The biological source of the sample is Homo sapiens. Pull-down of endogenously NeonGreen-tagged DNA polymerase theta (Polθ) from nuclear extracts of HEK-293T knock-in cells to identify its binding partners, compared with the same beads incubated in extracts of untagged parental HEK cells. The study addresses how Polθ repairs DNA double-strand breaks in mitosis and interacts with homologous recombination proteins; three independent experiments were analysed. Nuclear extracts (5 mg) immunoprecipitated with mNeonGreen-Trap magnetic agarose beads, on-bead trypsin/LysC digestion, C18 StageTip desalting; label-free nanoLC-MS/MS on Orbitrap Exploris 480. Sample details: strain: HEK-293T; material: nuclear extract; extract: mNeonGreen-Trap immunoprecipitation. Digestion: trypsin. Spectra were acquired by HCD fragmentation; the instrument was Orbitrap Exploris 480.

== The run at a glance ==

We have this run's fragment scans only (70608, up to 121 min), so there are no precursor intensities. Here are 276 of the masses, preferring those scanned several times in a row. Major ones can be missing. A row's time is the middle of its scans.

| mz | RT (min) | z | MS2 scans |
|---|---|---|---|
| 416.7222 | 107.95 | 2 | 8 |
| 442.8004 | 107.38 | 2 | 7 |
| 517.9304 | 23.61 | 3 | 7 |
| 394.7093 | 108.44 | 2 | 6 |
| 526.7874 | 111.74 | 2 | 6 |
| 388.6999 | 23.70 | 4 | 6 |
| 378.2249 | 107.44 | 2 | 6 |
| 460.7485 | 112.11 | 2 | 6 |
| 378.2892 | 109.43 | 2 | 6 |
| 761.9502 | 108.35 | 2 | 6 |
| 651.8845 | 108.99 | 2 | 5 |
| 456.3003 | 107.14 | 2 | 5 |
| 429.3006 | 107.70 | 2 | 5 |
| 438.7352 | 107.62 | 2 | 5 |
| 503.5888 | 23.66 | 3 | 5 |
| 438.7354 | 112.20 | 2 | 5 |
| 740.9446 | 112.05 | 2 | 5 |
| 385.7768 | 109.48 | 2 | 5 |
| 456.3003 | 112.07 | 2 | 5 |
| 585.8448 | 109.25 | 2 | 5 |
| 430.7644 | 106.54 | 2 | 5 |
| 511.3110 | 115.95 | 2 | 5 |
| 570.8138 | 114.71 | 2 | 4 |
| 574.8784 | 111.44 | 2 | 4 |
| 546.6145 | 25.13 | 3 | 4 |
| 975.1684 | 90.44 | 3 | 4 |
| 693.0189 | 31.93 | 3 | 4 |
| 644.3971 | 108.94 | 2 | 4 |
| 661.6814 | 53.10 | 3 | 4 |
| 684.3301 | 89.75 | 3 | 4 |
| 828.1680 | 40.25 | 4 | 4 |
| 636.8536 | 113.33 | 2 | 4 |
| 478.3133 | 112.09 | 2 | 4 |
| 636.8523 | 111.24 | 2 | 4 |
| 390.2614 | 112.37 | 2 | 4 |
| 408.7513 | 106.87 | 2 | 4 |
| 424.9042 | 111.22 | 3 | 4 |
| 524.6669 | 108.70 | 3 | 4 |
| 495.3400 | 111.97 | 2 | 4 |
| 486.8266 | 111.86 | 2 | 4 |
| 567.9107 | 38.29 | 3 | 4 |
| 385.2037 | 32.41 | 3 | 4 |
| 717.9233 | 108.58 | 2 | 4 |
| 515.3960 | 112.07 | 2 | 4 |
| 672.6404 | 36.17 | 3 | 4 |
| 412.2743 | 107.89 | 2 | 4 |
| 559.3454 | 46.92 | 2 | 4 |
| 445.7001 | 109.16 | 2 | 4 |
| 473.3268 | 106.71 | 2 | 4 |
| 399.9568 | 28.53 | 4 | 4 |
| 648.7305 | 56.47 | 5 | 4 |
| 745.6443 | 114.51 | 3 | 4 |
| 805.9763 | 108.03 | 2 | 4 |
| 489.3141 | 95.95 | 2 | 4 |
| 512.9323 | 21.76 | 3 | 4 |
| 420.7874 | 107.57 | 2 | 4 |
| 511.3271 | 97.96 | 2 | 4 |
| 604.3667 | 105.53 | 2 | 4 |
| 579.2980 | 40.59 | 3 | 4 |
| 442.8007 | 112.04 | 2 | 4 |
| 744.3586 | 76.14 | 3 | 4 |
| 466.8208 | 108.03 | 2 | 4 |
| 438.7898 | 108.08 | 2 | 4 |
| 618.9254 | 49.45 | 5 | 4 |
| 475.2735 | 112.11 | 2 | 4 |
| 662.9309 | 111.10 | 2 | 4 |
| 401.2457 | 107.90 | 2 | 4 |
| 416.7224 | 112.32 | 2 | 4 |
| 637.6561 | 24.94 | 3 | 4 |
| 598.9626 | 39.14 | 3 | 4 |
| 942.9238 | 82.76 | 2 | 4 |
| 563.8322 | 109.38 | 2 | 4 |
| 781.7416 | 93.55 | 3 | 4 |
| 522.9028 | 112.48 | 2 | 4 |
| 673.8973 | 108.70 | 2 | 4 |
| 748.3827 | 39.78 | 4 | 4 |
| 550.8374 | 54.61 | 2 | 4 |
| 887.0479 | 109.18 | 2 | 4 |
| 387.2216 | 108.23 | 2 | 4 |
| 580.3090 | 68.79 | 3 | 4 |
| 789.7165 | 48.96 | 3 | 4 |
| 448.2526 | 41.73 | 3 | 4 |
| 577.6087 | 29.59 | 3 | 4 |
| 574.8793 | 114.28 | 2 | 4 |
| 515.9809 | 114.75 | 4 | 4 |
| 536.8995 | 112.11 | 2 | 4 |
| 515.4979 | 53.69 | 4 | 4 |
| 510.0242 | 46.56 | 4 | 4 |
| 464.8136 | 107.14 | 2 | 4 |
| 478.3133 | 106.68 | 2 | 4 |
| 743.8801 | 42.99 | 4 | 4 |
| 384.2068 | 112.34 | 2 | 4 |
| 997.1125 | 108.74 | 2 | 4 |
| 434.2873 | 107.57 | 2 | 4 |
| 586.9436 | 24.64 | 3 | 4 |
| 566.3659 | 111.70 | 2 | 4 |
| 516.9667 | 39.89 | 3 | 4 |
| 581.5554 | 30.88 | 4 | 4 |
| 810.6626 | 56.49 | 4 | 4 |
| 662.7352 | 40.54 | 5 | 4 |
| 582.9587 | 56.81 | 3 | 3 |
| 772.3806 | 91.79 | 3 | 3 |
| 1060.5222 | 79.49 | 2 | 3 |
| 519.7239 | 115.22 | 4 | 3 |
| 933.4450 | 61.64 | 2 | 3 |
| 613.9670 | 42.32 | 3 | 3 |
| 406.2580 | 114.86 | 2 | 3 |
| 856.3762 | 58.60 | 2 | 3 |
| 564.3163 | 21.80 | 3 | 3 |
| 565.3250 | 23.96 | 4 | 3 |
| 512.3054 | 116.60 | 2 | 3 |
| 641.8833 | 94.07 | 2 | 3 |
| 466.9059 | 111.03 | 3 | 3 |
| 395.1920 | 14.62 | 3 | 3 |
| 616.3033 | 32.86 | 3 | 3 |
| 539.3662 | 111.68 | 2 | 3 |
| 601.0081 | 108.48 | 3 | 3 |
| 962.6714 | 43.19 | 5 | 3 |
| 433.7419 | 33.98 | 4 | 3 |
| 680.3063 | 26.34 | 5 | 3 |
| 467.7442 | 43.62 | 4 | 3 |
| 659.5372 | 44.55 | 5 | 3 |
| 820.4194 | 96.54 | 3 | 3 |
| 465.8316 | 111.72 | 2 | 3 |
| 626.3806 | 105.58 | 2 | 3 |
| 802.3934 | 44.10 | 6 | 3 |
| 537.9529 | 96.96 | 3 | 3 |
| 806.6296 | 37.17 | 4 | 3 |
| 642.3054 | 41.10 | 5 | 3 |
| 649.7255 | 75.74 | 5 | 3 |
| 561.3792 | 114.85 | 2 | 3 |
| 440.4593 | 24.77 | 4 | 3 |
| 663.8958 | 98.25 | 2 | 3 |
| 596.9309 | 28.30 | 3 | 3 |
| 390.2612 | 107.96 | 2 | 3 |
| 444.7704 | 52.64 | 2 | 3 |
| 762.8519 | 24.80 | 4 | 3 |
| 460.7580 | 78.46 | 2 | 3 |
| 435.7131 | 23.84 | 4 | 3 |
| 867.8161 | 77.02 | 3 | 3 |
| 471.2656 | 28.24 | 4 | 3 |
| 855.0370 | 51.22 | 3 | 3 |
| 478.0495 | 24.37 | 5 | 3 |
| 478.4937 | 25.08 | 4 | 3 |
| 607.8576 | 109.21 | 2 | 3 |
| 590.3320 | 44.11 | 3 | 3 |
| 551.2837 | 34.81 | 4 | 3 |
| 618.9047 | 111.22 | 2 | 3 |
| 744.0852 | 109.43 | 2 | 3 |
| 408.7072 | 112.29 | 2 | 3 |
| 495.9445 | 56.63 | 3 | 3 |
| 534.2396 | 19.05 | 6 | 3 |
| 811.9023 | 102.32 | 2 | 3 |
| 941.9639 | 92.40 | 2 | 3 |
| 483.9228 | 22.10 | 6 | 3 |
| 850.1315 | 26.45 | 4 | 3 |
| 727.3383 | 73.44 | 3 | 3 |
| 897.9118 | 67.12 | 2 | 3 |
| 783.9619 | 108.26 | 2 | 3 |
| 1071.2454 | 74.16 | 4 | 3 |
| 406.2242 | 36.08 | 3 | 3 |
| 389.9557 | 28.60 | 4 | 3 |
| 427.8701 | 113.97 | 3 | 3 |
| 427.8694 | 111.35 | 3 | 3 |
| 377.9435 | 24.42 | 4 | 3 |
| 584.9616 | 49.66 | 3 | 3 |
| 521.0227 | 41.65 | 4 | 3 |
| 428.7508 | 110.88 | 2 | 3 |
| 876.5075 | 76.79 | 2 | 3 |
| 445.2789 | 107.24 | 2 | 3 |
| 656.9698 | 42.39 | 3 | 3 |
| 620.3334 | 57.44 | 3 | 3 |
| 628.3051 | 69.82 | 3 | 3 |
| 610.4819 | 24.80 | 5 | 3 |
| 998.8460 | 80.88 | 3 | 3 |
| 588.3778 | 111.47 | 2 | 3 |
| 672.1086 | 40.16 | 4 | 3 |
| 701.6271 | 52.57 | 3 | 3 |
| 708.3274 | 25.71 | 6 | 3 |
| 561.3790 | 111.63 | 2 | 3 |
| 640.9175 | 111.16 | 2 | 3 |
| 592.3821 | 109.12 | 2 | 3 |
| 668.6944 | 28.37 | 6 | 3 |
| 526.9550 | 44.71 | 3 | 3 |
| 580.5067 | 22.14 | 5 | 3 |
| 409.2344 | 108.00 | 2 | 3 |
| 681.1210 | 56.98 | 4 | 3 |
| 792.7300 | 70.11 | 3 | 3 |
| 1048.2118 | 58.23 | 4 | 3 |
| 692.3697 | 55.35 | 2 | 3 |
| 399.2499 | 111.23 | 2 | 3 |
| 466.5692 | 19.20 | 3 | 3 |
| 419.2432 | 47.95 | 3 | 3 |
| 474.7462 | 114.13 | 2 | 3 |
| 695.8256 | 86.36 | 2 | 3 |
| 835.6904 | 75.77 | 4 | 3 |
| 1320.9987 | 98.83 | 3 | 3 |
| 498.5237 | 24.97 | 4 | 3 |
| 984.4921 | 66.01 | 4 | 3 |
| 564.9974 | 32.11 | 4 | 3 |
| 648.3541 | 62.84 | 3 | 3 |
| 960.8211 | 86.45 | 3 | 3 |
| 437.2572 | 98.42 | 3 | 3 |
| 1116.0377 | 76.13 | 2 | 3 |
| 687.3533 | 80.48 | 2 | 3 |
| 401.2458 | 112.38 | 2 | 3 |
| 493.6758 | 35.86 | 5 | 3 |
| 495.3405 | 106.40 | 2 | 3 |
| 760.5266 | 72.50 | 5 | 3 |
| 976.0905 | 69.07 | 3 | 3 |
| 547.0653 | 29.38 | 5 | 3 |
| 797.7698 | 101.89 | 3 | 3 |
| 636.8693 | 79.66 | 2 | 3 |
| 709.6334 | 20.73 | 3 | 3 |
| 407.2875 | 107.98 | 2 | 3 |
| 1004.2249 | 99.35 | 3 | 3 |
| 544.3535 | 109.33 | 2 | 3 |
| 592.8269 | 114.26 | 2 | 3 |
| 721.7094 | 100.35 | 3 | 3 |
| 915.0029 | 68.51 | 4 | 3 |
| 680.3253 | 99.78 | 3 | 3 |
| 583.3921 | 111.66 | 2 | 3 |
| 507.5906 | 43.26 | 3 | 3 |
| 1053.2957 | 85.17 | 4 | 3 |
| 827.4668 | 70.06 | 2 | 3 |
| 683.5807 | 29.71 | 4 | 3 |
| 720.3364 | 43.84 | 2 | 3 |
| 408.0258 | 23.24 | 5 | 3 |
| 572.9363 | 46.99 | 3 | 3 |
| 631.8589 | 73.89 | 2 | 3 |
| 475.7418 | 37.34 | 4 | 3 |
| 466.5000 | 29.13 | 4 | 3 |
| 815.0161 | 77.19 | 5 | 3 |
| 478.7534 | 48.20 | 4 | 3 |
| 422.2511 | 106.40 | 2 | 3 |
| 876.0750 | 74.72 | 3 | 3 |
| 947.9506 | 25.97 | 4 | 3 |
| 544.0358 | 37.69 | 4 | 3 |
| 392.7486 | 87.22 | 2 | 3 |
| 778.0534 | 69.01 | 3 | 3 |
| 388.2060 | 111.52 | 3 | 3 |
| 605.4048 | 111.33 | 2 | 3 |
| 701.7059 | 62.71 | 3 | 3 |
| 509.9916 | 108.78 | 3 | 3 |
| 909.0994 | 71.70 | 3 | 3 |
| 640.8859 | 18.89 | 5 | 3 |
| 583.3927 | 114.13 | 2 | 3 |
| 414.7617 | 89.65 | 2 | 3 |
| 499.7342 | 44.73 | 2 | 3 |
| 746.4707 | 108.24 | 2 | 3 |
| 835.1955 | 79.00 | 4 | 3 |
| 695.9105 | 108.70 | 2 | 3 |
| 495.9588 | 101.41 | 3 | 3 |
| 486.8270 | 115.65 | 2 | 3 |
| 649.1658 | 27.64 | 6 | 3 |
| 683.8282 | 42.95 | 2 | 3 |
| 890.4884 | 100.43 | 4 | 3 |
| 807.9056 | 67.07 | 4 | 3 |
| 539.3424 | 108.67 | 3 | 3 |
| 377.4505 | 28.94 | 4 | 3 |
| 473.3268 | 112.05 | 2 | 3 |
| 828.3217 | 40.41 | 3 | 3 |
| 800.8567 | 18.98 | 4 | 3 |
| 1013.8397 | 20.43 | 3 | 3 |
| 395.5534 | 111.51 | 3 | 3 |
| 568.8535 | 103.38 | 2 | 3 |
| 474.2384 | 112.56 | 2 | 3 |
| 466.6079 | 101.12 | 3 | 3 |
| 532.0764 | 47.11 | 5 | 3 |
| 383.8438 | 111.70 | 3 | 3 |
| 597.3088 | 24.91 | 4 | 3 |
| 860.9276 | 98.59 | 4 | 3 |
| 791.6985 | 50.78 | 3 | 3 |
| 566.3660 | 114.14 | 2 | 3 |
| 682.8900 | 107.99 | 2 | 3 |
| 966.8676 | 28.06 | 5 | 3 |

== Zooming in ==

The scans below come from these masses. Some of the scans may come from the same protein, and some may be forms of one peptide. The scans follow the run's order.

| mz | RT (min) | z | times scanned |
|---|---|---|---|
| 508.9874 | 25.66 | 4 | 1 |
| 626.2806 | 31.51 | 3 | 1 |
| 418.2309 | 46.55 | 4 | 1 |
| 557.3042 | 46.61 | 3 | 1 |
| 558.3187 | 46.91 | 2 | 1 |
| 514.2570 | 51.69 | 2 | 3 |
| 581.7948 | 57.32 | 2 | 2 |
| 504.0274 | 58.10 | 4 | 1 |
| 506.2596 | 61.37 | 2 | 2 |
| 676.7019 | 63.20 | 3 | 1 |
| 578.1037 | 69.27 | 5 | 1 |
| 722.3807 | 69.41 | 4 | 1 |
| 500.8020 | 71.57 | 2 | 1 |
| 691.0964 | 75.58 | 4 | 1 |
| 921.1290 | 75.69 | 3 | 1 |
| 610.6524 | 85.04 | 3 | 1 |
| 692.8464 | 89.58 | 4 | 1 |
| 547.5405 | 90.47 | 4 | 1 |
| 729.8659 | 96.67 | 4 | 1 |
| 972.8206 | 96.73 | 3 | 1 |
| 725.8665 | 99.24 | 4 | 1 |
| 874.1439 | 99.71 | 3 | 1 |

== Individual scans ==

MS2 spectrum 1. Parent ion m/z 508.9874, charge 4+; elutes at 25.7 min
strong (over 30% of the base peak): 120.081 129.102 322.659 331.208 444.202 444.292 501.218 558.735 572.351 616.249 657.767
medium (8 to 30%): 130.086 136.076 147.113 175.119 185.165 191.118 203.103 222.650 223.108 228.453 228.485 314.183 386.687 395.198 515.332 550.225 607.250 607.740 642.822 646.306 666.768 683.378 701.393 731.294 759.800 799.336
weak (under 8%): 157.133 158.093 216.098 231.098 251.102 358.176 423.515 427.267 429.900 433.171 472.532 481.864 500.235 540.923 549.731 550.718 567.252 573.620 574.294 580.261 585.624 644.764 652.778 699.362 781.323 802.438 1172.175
First choice: RSREDAGDNDDTEGAIGVR (0.99)
Source protein: Probable ATP-dependent RNA helicase DDX47 (DDX47, Q9H0S4)
What each peak is:
175.119: y1
331.208: y3
444.292: y4
222.650: y4++
515.332: y5
572.351: y6
701.393: y7
802.438: y8
322.659: b5++
358.176: b6++
386.687: b7++
444.202: b8++
501.218: b9++
558.735: b10++
616.249: b11++
666.768: b12++
731.294: b13++
759.800: b14++
158.093: y1-NH3
314.183: y3-NH3
427.267: y4-NH3
683.378: y7-H2O
549.731: b10-H2O++
550.225: b10-NH3++
607.250: b11-H2O++
607.740: b11-NH3++
657.767: b12-H2O++
203.103: internal-TE-CO
231.098: internal-TE

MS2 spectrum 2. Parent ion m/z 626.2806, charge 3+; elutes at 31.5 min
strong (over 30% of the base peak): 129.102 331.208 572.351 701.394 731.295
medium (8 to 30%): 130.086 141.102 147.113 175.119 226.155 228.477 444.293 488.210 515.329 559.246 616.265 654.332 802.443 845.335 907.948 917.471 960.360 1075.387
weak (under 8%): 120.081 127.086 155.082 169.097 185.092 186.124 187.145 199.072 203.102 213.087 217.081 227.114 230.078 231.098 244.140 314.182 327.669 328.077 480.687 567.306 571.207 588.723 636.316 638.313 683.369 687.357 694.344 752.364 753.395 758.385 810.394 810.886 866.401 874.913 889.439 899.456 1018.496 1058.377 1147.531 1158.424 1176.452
Relative to scan 1, this peptide measures about 156.10 Da lighter. Shared peaks include scan 1's y1, y3, y4, y5, y6, y7 and y8. Moved by the same mass, divided by the ion's charge: that scan's b10++ to 480.687 (b9++ here), b12++ to 588.723 (b11++ here).
First choice: SREDAGDNDDTEGAIGVR (0.99)
Source protein: Probable ATP-dependent RNA helicase DDX47 (DDX47, Q9H0S4)
What each peak is:
175.119: y1
331.208: y3
444.293: y4
515.329: y5
572.351: y6
701.394: y7
802.443: y8
917.471: y9
244.140: b2
488.210: b4
559.246: b5
616.265: b6
731.295: b7
845.335: b8
960.360: b9
480.687: b9++
1075.387: b10
1176.452: b11
588.723: b11++
314.182: y3-NH3
899.456: y9-H2O
227.114: b2-NH3
1058.377: b10-NH3
1158.424: b11-H2O
199.072: internal-DT-H2O
203.102: internal-TE-CO
213.087: internal-TE-H2O
217.081: internal-DT
230.078: internal-DN
231.098: internal-TE
Looks chimeric with: RPQANSVESEQKEEWDKDVAR, charge 4, m/z 626.05; its peaks: b6 654.332, b7 753.395, y8 1018.496, y9 1147.531

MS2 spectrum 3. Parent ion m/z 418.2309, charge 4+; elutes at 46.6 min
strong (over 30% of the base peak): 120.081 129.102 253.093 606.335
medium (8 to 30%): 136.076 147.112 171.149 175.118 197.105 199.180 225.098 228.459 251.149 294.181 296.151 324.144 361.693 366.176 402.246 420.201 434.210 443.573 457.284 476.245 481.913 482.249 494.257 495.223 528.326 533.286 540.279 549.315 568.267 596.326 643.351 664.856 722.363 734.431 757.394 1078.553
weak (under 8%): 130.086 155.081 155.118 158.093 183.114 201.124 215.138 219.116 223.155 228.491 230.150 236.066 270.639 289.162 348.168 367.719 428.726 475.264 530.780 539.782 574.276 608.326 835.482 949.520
First choice: LIDHLENTKGFNLR (0.99)
Source protein: Probable ATP-dependent RNA helicase DDX47 (DDX47, Q9H0S4)
What each peak is:
175.118: y1
402.246: y3
549.315: y4
606.335: y5
734.431: y6
367.719: y6++
835.482: y7
949.520: y8
475.264: y8++
1078.553: y9
539.782: y9++
596.326: y10++
664.856: y11++
443.573: y11+++
722.363: y12++
481.913: y12+++
158.093: y1-NH3
530.780: y9-H2O++
199.180: a2
223.155: internal-HL-CO
225.098: internal-DH-CO
230.150: internal-TK
251.149: internal-HL
253.093: internal-DH
366.176: internal-IDH
120.081: immonium F
482.249: y12+++ M+1

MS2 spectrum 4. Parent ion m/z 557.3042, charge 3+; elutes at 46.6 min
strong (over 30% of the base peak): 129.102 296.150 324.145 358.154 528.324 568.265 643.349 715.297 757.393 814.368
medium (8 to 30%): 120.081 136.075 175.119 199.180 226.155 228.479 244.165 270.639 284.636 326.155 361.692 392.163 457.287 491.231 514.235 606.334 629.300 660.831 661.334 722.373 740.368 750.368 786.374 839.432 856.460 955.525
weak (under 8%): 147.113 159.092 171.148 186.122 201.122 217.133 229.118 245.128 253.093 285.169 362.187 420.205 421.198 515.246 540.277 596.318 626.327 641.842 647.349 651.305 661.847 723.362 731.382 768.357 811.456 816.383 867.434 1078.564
Same neutral mass as scan 3, in a different charge state and at about the same time. The peaks in common include scan 3's y1, y5, y9, y10++ and y12++.
First choice: LIDHLENTKGFNLR (0.90)
Source protein: Probable ATP-dependent RNA helicase DDX47 (DDX47, Q9H0S4)
What each peak is:
175.119: y1
606.334: y5
1078.564: y9
596.318: y10++
722.373: y12++
626.327: b11-NH3++
199.180: a2
120.081: immonium F
Looks chimeric with: HWPFM[+15.9949]VVNDAGRPK, charge 3, m/z 557.28; its peaks: y1 147.113, y2 244.165, b2 324.145, b3 421.198, y4 457.287, y5 528.324, b4 568.265, y6 643.349, b5 715.297, y7 757.393, b6 814.368, y8 856.460, y9 955.525

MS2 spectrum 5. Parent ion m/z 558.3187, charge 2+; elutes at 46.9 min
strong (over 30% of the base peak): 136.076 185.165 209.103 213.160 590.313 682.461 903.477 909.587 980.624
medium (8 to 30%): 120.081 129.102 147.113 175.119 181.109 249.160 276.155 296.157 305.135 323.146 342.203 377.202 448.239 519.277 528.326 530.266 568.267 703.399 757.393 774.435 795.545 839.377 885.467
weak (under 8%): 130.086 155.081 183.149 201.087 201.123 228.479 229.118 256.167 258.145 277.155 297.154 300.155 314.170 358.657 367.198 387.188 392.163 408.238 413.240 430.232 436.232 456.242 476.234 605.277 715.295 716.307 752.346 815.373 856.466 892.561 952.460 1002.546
First choice: LVEALAAATEK (0.99)
Source protein: Tudor-interacting repair regulator protein (NUDT16L1, Q9BRJ7)
What each peak is:
147.113: y1
276.155: y2
377.202: y3
448.239: y4
519.277: y5
590.313: y6
703.399: y7
774.435: y8
903.477: y9
1002.546: y10
213.160: b2
342.203: b3
413.240: b4
129.102: y1-H2O
130.086: y1-NH3
258.145: y2-H2O
430.232: y4-H2O
885.467: y9-H2O
185.165: a2
256.167: internal-ALA
300.155: internal-VEA
314.170: internal-EAL
Looks chimeric with: YLSFEAEEK, charge 2, m/z 558.27; its peaks: b2 277.155, y4 476.234, y5 605.277, y6 752.346, y7 839.377, y8 952.460

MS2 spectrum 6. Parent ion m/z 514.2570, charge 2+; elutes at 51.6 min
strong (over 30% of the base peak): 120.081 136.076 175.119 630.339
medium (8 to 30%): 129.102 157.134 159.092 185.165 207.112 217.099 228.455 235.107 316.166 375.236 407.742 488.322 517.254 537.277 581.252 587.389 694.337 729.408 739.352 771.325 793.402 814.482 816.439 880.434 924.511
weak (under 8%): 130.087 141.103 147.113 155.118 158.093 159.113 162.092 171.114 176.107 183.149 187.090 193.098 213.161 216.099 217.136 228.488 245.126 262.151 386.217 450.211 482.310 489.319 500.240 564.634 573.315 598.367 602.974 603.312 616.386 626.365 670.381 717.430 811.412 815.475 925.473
First choice: FSVLMQM[+15.9949]R (0.90); FSVLM[+15.9949]QMR (0.05)
Positional isomers that this scan does not fully resolve.
Source protein: Tudor-interacting repair regulator protein (NUDT16L1, Q9BRJ7)
What each peak is for the first candidate:
175.119: y1
450.211: y3
581.252: y4
694.337: y5
793.402: y6
880.434: y7
235.107: b2
158.093: y1-NH3
517.254: y4-CH4SO
630.339: y5-CH4SO
729.408: y6-CH4SO
816.439: y7-CH4SO
217.099: b2-H2O
316.166: b3-H2O
207.112: a2
120.081: immonium F

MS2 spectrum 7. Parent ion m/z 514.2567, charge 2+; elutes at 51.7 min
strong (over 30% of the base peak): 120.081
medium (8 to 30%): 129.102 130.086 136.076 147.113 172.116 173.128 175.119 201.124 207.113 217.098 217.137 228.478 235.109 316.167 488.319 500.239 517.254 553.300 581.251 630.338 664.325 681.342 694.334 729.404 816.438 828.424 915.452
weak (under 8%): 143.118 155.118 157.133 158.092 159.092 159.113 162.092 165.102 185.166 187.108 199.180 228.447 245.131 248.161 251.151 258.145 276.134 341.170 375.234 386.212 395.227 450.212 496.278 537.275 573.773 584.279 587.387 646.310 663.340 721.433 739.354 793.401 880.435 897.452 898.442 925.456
The same precursor as scan 6 and at about the same time. Shared peaks include scan 6's b2, y1, y3, y4, y5, y6 and y7.
First choice: FSVLMQM[+15.9949]R (0.95)
Source protein: Tudor-interacting repair regulator protein (NUDT16L1, Q9BRJ7)
What each peak is:
175.119: y1
450.212: y3
581.251: y4
694.334: y5
793.401: y6
880.435: y7
235.109: b2
158.092: y1-NH3
386.212: y3-CH4SO
517.254: y4-CH4SO
630.338: y5-CH4SO
729.404: y6-CH4SO
816.438: y7-CH4SO
217.098: b2-H2O
316.167: b3-H2O
207.113: a2
120.081: immonium F

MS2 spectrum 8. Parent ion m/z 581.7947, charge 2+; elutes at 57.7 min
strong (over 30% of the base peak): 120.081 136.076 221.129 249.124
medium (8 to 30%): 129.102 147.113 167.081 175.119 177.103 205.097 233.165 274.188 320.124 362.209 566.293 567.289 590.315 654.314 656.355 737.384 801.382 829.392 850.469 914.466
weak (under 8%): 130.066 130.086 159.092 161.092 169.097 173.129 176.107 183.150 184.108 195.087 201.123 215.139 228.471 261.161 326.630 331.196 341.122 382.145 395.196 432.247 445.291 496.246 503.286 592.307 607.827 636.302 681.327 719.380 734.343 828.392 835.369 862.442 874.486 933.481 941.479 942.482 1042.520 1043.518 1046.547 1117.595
First choice: TFLFSATM[+15.9949]TK (0.99)
Source protein: Probable ATP-dependent RNA helicase DDX47 (DDX47, Q9H0S4)
What each peak is:
147.113: y1
395.196: y3
496.246: y4
654.314: y6
801.382: y7
914.466: y8
249.124: b2
362.209: b3
129.102: y1-H2O
130.086: y1-NH3
331.196: y3-CH4SO
432.247: y4-CH4SO
503.286: y5-CH4SO
590.315: y6-CH4SO
636.302: y6-H2O
737.384: y7-CH4SO
850.469: y8-CH4SO
1043.518: y9-H2O
221.129: a2
233.165: internal-FL-CO
261.161: internal-FL
120.081: immonium F
Looks chimeric with: QMEDGHTLFDYEVR, charge 3, m/z 580.60; its peaks: y1 175.119, y2 274.188, y4 566.293, y6 828.392, y7 941.479, y8 1042.520

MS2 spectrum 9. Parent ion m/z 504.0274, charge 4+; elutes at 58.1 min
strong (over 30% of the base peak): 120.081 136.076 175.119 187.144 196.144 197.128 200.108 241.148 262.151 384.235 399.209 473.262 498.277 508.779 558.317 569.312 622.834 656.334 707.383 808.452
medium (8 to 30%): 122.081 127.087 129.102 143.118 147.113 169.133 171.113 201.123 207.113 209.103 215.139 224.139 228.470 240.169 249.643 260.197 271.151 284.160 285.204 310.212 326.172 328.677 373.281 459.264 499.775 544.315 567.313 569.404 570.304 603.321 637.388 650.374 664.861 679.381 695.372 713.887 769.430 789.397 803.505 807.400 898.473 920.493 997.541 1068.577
First choice: QLTLE[-18.0106]QLHAVEISAVHSR (0.60); QLT[-18.0106]LEQLHAVEISAVHSR (0.20)
Positional isomers that this scan does not fully resolve.
Source protein: Tudor-interacting repair regulator protein (NUDT16L1, Q9BRJ7), if the peptide is right
What each peak is for the first candidate:
175.119: y1
262.151: y2
399.209: y3
200.108: y3++
498.277: y4
249.643: y4++
569.312: y5
328.677: y6++
769.430: y7
898.473: y8
997.541: y9
1068.577: y10
603.321: y11++
567.313: b5
695.372: b6
808.452: b7
473.262: b8++
508.779: b9++
558.317: b10++
622.834: b11++
679.381: b12++
224.139: b2-H2O
326.172: b3-NH3
713.887: b13-H2O++
499.775: prec-NH3++++
143.118: internal-AV-CO
171.113: internal-AV
187.144: internal-LT-CO
197.128: internal-LT-H2O
201.123: internal-IS
209.103: internal-HA
215.139: internal-LT

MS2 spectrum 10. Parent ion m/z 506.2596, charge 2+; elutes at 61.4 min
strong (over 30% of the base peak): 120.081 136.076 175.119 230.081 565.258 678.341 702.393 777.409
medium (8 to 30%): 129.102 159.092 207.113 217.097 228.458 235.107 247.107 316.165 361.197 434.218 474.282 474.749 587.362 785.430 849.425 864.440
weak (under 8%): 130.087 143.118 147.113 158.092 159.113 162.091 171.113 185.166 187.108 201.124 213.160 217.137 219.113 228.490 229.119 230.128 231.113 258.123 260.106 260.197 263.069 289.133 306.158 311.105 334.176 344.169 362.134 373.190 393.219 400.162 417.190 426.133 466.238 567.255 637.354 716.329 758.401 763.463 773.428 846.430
Against scan 7, the neutral mass is about 15.99 Da lighter. The peaks in common include scan 7's b2 and y1. Moved by the same mass: scan 7's y3 to 434.218, y4 to 565.258, y5 to 678.341, y6 to 777.409, y7 to 864.440.
First choice: FSVLMQMR (0.99)
Source protein: Tudor-interacting repair regulator protein (NUDT16L1, Q9BRJ7)
What each peak is:
175.119: y1
306.158: y2
434.218: y3
565.258: y4
678.341: y5
777.409: y6
864.440: y7
235.107: b2
334.176: b3
158.092: y1-NH3
289.133: y2-NH3
417.190: y3-NH3
846.430: y7-H2O
217.097: b2-H2O
316.165: b3-H2O
207.113: a2
159.113: internal-SV-CO
185.166: internal-VL-CO
187.108: internal-SV
213.160: internal-VL
260.106: internal-MQ
373.190: internal-LMQ
120.081: immonium F

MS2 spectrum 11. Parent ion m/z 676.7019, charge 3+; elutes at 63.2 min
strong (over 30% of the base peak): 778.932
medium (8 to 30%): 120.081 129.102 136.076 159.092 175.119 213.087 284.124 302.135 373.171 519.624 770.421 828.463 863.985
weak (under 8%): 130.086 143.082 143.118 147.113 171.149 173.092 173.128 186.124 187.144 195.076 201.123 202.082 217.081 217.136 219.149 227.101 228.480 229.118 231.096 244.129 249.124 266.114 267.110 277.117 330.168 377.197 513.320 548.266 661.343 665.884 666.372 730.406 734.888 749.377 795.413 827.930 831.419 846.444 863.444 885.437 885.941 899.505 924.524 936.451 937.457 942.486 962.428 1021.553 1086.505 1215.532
First choice: [+42.0106]-STAAVPELKQISRVEAMR (0.90)
Source protein: Tudor-interacting repair regulator protein (NUDT16L1, Q9BRJ7)
What each peak is:
175.119: y1
377.197: y3
665.884: y11++
730.406: y12++
778.932: y13++
828.463: y14++
863.985: y15++
899.505: y16++
231.096: b2
302.135: b3
373.171: b4
831.419: y7-NH3
770.421: y13-NH3++
213.087: b2-H2O
284.124: b3-H2O
143.082: internal-AA
173.092: internal-TA
173.128: internal-IS-CO
201.123: internal-IS
227.101: internal-PE
229.118: internal-VE
244.129: internal-TAA

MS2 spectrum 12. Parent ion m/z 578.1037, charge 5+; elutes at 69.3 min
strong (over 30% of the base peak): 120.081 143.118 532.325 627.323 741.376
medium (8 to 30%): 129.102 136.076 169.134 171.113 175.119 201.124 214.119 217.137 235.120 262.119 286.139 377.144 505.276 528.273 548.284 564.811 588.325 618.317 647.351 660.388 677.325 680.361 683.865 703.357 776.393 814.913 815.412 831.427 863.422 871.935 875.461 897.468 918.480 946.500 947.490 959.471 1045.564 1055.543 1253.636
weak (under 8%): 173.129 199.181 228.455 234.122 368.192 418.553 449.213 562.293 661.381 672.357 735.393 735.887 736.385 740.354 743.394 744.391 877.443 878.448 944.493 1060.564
First choice: GLDIPHVDVVVNFDIPTHSKDYIHR (0.99)
Source protein: Probable ATP-dependent RNA helicase DDX47 (DDX47, Q9H0S4)
What each peak is:
175.119: y1
588.325: y4
703.357: y5
235.120: y5+++
918.480: y7
1055.543: y8
528.273: y8++
1253.636: y10
627.323: y10++
418.553: y10+++
683.865: y11++
741.376: y12++
814.913: y13++
871.935: y14++
171.113: b2
286.139: b3
946.500: b9
1045.564: b10
618.317: y10-H2O++
863.422: y14-NH3++
143.118: a2
214.119: internal-VN
234.122: internal-NF-CO
262.119: internal-NF
377.144: internal-NFD
449.213: internal-PHVD
548.284: internal-PHVDV
647.351: internal-PHVDVV
120.081: immonium F
136.076: immonium Y
815.412: y13++ M+1

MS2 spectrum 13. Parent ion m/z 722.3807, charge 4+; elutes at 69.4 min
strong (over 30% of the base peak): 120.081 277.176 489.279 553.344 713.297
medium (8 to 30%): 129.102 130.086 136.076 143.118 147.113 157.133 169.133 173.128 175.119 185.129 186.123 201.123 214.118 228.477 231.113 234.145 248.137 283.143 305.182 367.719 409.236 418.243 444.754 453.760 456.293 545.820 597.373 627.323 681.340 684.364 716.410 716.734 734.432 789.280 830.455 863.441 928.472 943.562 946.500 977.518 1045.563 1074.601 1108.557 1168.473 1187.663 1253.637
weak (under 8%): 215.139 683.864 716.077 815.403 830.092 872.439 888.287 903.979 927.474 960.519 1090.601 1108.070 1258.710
Same neutral mass as scan 12, at another charge and at about the same time. Recurring here: scan 12's b9, b10, y1, y10, y10++ and y11++.
First choice: GLDIPHVDVVVNFDIPTHSKDYIHR (0.90)
Source protein: Probable ATP-dependent RNA helicase DDX47 (DDX47, Q9H0S4)
What each peak is:
175.119: y1
1253.637: y10
627.323: y10++
683.864: y11++
830.092: y21+++
946.500: b9
1045.563: b10
143.118: a2
120.081: immonium F
136.076: immonium Y
684.364: y11++ M+1
Looks chimeric with: RLDLVHTAALMLDKNNLVK, charge 3, m/z 722.08; its peaks: y1 147.113, b5 597.373, b6 734.432, y8 943.562, y9 1074.601, y11 1258.710

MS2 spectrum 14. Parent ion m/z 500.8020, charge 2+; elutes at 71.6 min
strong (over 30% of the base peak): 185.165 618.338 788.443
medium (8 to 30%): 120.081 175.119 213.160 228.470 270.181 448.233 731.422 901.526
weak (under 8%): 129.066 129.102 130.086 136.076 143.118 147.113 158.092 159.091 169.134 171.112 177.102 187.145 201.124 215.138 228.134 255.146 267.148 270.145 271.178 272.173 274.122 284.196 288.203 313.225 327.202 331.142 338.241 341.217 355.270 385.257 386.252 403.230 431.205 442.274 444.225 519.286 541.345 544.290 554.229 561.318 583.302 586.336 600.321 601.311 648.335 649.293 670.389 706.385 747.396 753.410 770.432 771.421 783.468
First choice: VLGLGLGCLR (0.99)
Source protein: Tudor-interacting repair regulator protein (NUDT16L1, Q9BRJ7)
What each peak is:
175.119: y1
288.203: y2
448.233: y4
561.318: y5
618.338: y6
731.422: y7
788.443: y8
901.526: y9
213.160: b2
270.181: b3
158.092: y1-NH3
271.178: y2-NH3
431.205: y4-NH3
544.290: y5-NH3
601.311: y6-NH3
771.421: y8-NH3
185.165: a2
143.118: internal-LG-CO
171.112: internal-LG
228.134: internal-GLG
274.122: internal-LGC
284.196: internal-LGL
331.142: internal-GLGC
341.217: internal-LGLG

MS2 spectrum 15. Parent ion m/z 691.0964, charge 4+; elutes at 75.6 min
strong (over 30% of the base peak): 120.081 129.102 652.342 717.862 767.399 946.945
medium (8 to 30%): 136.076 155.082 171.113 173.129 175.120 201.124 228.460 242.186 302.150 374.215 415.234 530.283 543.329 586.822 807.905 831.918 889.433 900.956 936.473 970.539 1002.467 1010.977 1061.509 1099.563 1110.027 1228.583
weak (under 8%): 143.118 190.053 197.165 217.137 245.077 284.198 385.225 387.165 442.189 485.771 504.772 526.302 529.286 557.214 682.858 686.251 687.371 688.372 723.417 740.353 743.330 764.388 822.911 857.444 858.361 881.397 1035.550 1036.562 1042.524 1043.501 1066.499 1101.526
First choice: KLPGFPTQDDEVMMLTERVAEAQR (0.99)
Source protein: Probable ATP-dependent RNA helicase DDX47 (DDX47, Q9H0S4)
What each peak is:
175.120: y1
374.215: y3
415.234: y7++
530.283: y9++
586.822: y10++
652.342: y11++
717.862: y12++
767.399: y13++
831.918: y14++
889.433: y15++
946.945: y16++
1010.977: y17++
1061.509: y18++
1110.027: y19++
740.353: y19+++
242.186: b2
543.329: b5
1228.583: b11
1042.524: y9-NH3
822.911: y14-H2O++
1002.467: y17-NH3++
526.302: b5-NH3
723.417: b7-H2O
143.118: internal-VA-CO
155.082: internal-PG
171.113: internal-VA
245.077: internal-DE
302.150: internal-PGF
120.081: immonium F

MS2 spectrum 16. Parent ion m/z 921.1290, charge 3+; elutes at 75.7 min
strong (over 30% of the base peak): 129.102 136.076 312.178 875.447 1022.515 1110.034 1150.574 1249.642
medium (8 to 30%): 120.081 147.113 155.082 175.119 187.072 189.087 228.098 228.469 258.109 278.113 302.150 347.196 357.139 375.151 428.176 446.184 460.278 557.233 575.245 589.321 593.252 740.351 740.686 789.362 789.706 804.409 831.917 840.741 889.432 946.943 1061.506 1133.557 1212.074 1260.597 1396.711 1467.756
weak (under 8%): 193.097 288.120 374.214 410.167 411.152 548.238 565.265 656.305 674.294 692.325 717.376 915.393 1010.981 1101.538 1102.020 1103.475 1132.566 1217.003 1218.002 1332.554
Same neutral mass as scan 15, in a different charge state and at about the same time. Recurring here: that scan's y1, y3, y14++, y15++, y16++, y17++, y18++ and y19++.
First choice: KLPGFPTQDDEVMMLTERVAEAQR (0.90)
Source protein: Probable ATP-dependent RNA helicase DDX47 (DDX47, Q9H0S4)
What each peak is:
175.119: y1
374.214: y3
831.917: y14++
889.432: y15++
946.943: y16++
1010.981: y17++
1061.506: y18++
1110.034: y19++
1212.074: y21++
1260.597: y22++
312.178: b6-NH3++
302.150: internal-PGF
120.081: immonium F
Looks chimeric with: STGEAFVQFASQEIAEK, charge 2, m/z 921.45; its peaks: y1 147.113, b2 189.087, y3 347.196, b4 375.151, y4 460.278, y5 589.321, b7 692.325, y6 717.376, y7 804.409, y8 875.447, y9 1022.515, y10 1150.574, y11 1249.642, y12 1396.711, y13 1467.756

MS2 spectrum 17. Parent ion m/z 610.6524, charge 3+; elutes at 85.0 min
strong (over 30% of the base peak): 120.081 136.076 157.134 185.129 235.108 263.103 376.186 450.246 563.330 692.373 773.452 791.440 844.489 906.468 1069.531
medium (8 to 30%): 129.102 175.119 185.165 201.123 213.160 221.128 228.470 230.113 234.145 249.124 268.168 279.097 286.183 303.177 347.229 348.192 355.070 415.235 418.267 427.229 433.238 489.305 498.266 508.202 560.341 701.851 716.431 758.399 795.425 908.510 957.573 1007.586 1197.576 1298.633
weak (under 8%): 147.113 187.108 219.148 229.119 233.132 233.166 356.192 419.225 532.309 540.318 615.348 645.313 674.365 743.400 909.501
First choice: AITFVTQYDVELFQR (0.99)
Source protein: Probable ATP-dependent RNA helicase DDX47 (DDX47, Q9H0S4)
What each peak is:
175.119: y1
303.177: y2
450.246: y3
563.330: y4
692.373: y5
791.440: y6
906.468: y7
1069.531: y8
1298.633: y10
185.129: b2
532.309: b5
674.365: y5-H2O
268.168: b3-H2O
415.235: b4-H2O
615.348: b6-H2O
157.134: a2
201.123: internal-VT
221.128: internal-TF-CO
229.119: internal-VE
230.113: internal-TQ
249.124: internal-TF
279.097: internal-YD
348.192: internal-TFV
508.202: internal-TQYD
120.081: immonium F
136.076: immonium Y
Looks chimeric with: DFLAGGVAAAISK, charge 2, m/z 610.34; its peaks: y1 147.113, y2 234.145, b2 263.103, y3 347.229, b3 376.186, y4 418.267, y5 489.305, y6 560.341, y8 716.431, y9 773.452, y10 844.489, y11 957.573

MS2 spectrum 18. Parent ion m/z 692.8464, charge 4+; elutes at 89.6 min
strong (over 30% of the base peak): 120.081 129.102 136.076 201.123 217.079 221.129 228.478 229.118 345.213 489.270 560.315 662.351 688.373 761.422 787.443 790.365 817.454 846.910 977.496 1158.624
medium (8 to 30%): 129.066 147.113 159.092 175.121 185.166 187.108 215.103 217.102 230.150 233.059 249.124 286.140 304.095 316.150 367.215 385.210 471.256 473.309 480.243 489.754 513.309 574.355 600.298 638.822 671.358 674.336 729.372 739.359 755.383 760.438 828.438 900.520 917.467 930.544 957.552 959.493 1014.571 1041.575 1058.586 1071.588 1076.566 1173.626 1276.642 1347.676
First choice: TFKDLGVTDVLCEACDQLGWTKPTK (0.99)
Source protein: Probable ATP-dependent RNA helicase DDX47 (DDX47, Q9H0S4)
What each peak is:
147.113: y1
345.213: y3
473.309: y4
574.355: y5
760.438: y6
817.454: y7
930.544: y8
1173.626: y10
1276.642: y11
638.822: y11++
1347.676: y12
674.336: y12++
790.365: y14++
846.910: y15++
249.124: b2
662.351: b6
761.422: b7
977.496: b9
1076.566: b10
129.102: y1-H2O
230.150: y2-H2O
1041.575: y9-NH3
959.493: b9-H2O
480.243: b9-H2O++
221.129: a2
187.108: internal-DV-CO
201.123: internal-VT
215.103: internal-DV
217.102: internal-LC
229.118: internal-DL
233.059: internal-CE
286.140: internal-DLG
304.095: internal-CEA
316.150: internal-VTD
385.210: internal-DLGV
120.081: immonium F
159.092: immonium W

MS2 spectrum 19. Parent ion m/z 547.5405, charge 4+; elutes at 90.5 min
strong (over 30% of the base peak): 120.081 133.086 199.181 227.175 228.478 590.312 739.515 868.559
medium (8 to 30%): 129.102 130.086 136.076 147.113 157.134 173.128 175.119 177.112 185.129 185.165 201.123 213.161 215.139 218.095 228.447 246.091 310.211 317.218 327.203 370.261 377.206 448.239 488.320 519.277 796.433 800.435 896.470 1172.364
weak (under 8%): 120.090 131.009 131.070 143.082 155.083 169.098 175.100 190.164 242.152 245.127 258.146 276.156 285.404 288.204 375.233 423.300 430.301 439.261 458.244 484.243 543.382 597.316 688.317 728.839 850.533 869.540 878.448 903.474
Against scan 5, the neutral mass is about 1071.51 Da heavier. The peaks in common include that scan's y1, y2, y3, y4, y5, y6 and y9.
First choice: VLNMMPEEKLVEALAAATEK (0.99)
Source protein: Tudor-interacting repair regulator protein (NUDT16L1, Q9BRJ7)
What each peak is:
147.113: y1
276.156: y2
377.206: y3
448.239: y4
519.277: y5
590.312: y6
903.474: y9
213.161: b2
327.203: b3
458.244: b4
129.102: y1-H2O
130.086: y1-NH3
258.146: y2-H2O
185.165: a2

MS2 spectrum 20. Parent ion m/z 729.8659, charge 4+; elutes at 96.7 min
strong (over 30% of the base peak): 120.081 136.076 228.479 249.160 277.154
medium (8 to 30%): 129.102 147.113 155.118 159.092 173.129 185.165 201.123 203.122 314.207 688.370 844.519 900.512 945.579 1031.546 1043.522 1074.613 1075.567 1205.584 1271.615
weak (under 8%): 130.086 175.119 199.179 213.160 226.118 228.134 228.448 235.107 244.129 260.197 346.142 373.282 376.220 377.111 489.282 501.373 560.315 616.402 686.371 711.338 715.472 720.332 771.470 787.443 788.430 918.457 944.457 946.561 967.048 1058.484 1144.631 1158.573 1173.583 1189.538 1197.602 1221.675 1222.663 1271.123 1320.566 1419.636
First choice: YLVM[+15.9949]DEADRILNMDFETEVDKILK (0.85); YLVMDEADRILNM[+15.9949]DFETEVDKILK (0.15)
Positional isomers that this scan does not fully resolve.
Source protein: Probable ATP-dependent RNA helicase DDX47 (DDX47, Q9H0S4)
What each peak is for the first candidate:
147.113: y1
260.197: y2
373.282: y3
501.373: y4
616.402: y5
715.472: y6
844.519: y7
945.579: y8
1074.613: y9
1221.675: y10
1075.567: y18++
1197.602: y20++
1271.123: y21++
918.457: y23+++
277.154: b2
376.220: b3
129.102: y1-H2O
130.086: y1-NH3
1031.546: y17-NH3++
249.160: a2
185.165: internal-LV-CO
213.160: internal-LV
228.134: internal-LN
244.129: internal-DK
120.081: immonium F
136.076: immonium Y
1271.615: y21++ M+1

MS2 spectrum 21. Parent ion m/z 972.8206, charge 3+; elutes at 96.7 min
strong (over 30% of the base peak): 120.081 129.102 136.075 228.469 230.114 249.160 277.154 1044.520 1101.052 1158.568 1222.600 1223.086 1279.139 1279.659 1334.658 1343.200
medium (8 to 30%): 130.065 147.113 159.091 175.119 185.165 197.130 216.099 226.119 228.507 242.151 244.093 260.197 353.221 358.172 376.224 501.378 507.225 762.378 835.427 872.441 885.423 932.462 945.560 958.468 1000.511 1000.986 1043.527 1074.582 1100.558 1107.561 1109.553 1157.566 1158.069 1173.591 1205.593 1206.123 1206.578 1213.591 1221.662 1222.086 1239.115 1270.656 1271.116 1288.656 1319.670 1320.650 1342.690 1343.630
Same neutral mass as scan 20, in a different charge state and at about the same time. A modification may sit on another residue here, which would move the fragments between the two sites. Recurring here: that scan's b2, b3, y1, y2, y4, y8, y10 and y21++.
First choice: YLVMDEADRILNM[+15.9949]DFETEVDKILK (0.90)
Source protein: Probable ATP-dependent RNA helicase DDX47 (DDX47, Q9H0S4)
What each peak is:
147.113: y1
260.197: y2
501.378: y4
945.560: y8
1221.662: y10
1205.593: y20++
1271.116: y21++
1320.650: y22++
277.154: b2
376.224: b3
1206.578: b10
1319.670: b11
129.102: y1-H2O
1173.591: y20-CH4SO++
1239.115: y21-CH4SO++
1288.656: y22-CH4SO++
249.160: a2
120.081: immonium F
136.075: immonium Y

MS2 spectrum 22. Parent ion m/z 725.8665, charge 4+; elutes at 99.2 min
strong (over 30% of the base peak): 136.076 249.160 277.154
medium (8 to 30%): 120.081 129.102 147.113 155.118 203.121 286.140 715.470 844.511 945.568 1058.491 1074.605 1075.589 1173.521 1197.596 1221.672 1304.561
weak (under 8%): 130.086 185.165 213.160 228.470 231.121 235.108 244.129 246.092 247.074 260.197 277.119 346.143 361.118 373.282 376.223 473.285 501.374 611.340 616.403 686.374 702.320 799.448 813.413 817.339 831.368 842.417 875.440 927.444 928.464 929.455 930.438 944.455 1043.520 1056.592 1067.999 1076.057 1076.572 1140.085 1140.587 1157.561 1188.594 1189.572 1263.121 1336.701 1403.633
Relative to scan 20, the neutral mass is about 16.00 Da lighter. The peaks in common include scan 20's y4, y5, y6, y7, y8, y9, y10 and y20++. Shifted by that mass, divided by the ion's charge: scan 20's y21++ to 1263.121.
First choice: YLVMDEADRILNMDFETEVDKILK (0.99)
Source protein: Probable ATP-dependent RNA helicase DDX47 (DDX47, Q9H0S4)
What each peak is:
147.113: y1
260.197: y2
373.282: y3
501.374: y4
616.403: y5
715.470: y6
844.511: y7
945.568: y8
473.285: y8++
1074.605: y9
1221.672: y10
611.340: y10++
1336.701: y11
1140.085: y19++
1197.596: y20++
1263.121: y21++
842.417: y21+++
875.440: y22+++
277.154: b2
376.223: b3
129.102: y1-H2O
130.086: y1-NH3
1056.592: y9-H2O
249.160: a2
185.165: internal-LV-CO
213.160: internal-LV
244.129: internal-DK
246.092: internal-NM
247.074: internal-MD
277.119: internal-FE
346.143: internal-VMD
361.118: internal-NMD
120.081: immonium F
136.076: immonium Y
1140.587: y19++ M+1

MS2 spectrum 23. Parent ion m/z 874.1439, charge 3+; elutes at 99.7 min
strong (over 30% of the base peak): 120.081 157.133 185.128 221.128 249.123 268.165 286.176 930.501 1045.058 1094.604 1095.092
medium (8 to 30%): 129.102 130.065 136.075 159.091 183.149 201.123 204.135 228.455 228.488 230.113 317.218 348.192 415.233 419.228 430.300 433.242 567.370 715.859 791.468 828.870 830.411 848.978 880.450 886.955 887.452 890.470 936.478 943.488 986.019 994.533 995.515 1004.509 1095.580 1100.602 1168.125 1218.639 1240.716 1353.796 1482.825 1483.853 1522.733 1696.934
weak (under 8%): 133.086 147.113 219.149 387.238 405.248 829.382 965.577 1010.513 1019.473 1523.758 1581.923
Compared with scan 17, this peptide measures about 790.47 Da heavier. Shared peaks include that scan's b2. Moved by the same mass: scan 17's y1 to 965.577 (y8 here), y3 to 1240.716 (y10 here), y4 to 1353.796 (y11 here), y5 to 1482.825 (y12 here), y6 to 1581.923 (y13 here).
First choice: AITFVTQYDVELFQRIEHLIGK (0.99)
Source protein: Probable ATP-dependent RNA helicase DDX47 (DDX47, Q9H0S4)
What each peak is:
147.113: y1
204.135: y2
317.218: y3
430.300: y4
567.370: y5
405.248: y7++
965.577: y8
1240.716: y10
1353.796: y11
1482.825: y12
1581.923: y13
791.468: y13++
1696.934: y14
848.978: y14++
930.501: y15++
994.533: y16++
1045.058: y17++
1094.604: y18++
1168.125: y19++
1218.639: y20++
185.128: b2
286.176: b3
433.242: b4
129.102: y1-H2O
986.019: y16-NH3++
268.165: b3-H2O
415.233: b4-H2O
157.133: a2
201.123: internal-VT
221.128: internal-TF-CO
230.113: internal-TQ
249.123: internal-TF
348.192: internal-TFV
120.081: immonium F
136.075: immonium Y

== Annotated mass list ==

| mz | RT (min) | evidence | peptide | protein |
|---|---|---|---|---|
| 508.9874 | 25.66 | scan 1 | RSREDAGDNDDTEGAIGVR | DDX47 |
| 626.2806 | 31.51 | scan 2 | SREDAGDNDDTEGAIGVR | DDX47 |
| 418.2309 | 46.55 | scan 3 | LIDHLENTKGFNLR | DDX47 |
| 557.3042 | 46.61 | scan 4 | LIDHLENTKGFNLR | DDX47 |
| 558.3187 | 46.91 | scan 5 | LVEALAAATEK | NUDT16L1 |
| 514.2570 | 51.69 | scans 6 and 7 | FSVLMQM[+15.9949]R | NUDT16L1 |
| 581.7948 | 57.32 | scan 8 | TFLFSATM[+15.9949]TK | DDX47 |
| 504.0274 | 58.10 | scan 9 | QLTLE[-18.0106]QLHAVEISAVHSR (uncertain) | NUDT16L1, if the peptide is right |
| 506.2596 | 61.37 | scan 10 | FSVLMQMR | NUDT16L1 |
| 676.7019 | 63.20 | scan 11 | [+42.0106]-STAAVPELKQISRVEAMR | NUDT16L1 |
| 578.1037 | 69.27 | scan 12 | GLDIPHVDVVVNFDIPTHSKDYIHR | DDX47 |
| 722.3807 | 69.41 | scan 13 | GLDIPHVDVVVNFDIPTHSKDYIHR | DDX47 |
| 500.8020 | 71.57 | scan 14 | VLGLGLGCLR | NUDT16L1 |
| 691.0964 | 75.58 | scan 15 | KLPGFPTQDDEVMMLTERVAEAQR | DDX47 |
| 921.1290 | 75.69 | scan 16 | KLPGFPTQDDEVMMLTERVAEAQR | DDX47 |
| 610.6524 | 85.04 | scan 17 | AITFVTQYDVELFQR | DDX47 |
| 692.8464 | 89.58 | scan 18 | TFKDLGVTDVLCEACDQLGWTKPTK | DDX47 |
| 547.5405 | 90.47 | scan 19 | VLNMMPEEKLVEALAAATEK | NUDT16L1 |
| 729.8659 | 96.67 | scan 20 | YLVM[+15.9949]DEADRILNMDFETEVDKILK (site uncertain) | DDX47 |
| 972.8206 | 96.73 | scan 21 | YLVMDEADRILNM[+15.9949]DFETEVDKILK | DDX47 |
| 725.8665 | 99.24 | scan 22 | YLVMDEADRILNMDFETEVDKILK | DDX47 |
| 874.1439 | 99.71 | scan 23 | AITFVTQYDVELFQRIEHLIGK | DDX47 |

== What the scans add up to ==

- Scans 1, 2, 3, 4, 8, 12, 13, 15, 16, 17, 18, 20, 21, 22 and 23: 10 peptides of Probable ATP-dependent RNA helicase DDX47 (DDX47, Q9H0S4). These scans cover residues 25-49, 153-166, 170-193, 201-210, 326-350, 363-408 and 423-441 of its 455 residues.
- Scans 5, 6, 7, 10, 11, 14 and 19: 5 peptides of Tudor-interacting repair regulator protein (NUDT16L1, Q9BRJ7). These scans cover residues 2-19, 48-55, 81-90 and 179-198 of its 211 residues. Scan 9 may belong here too.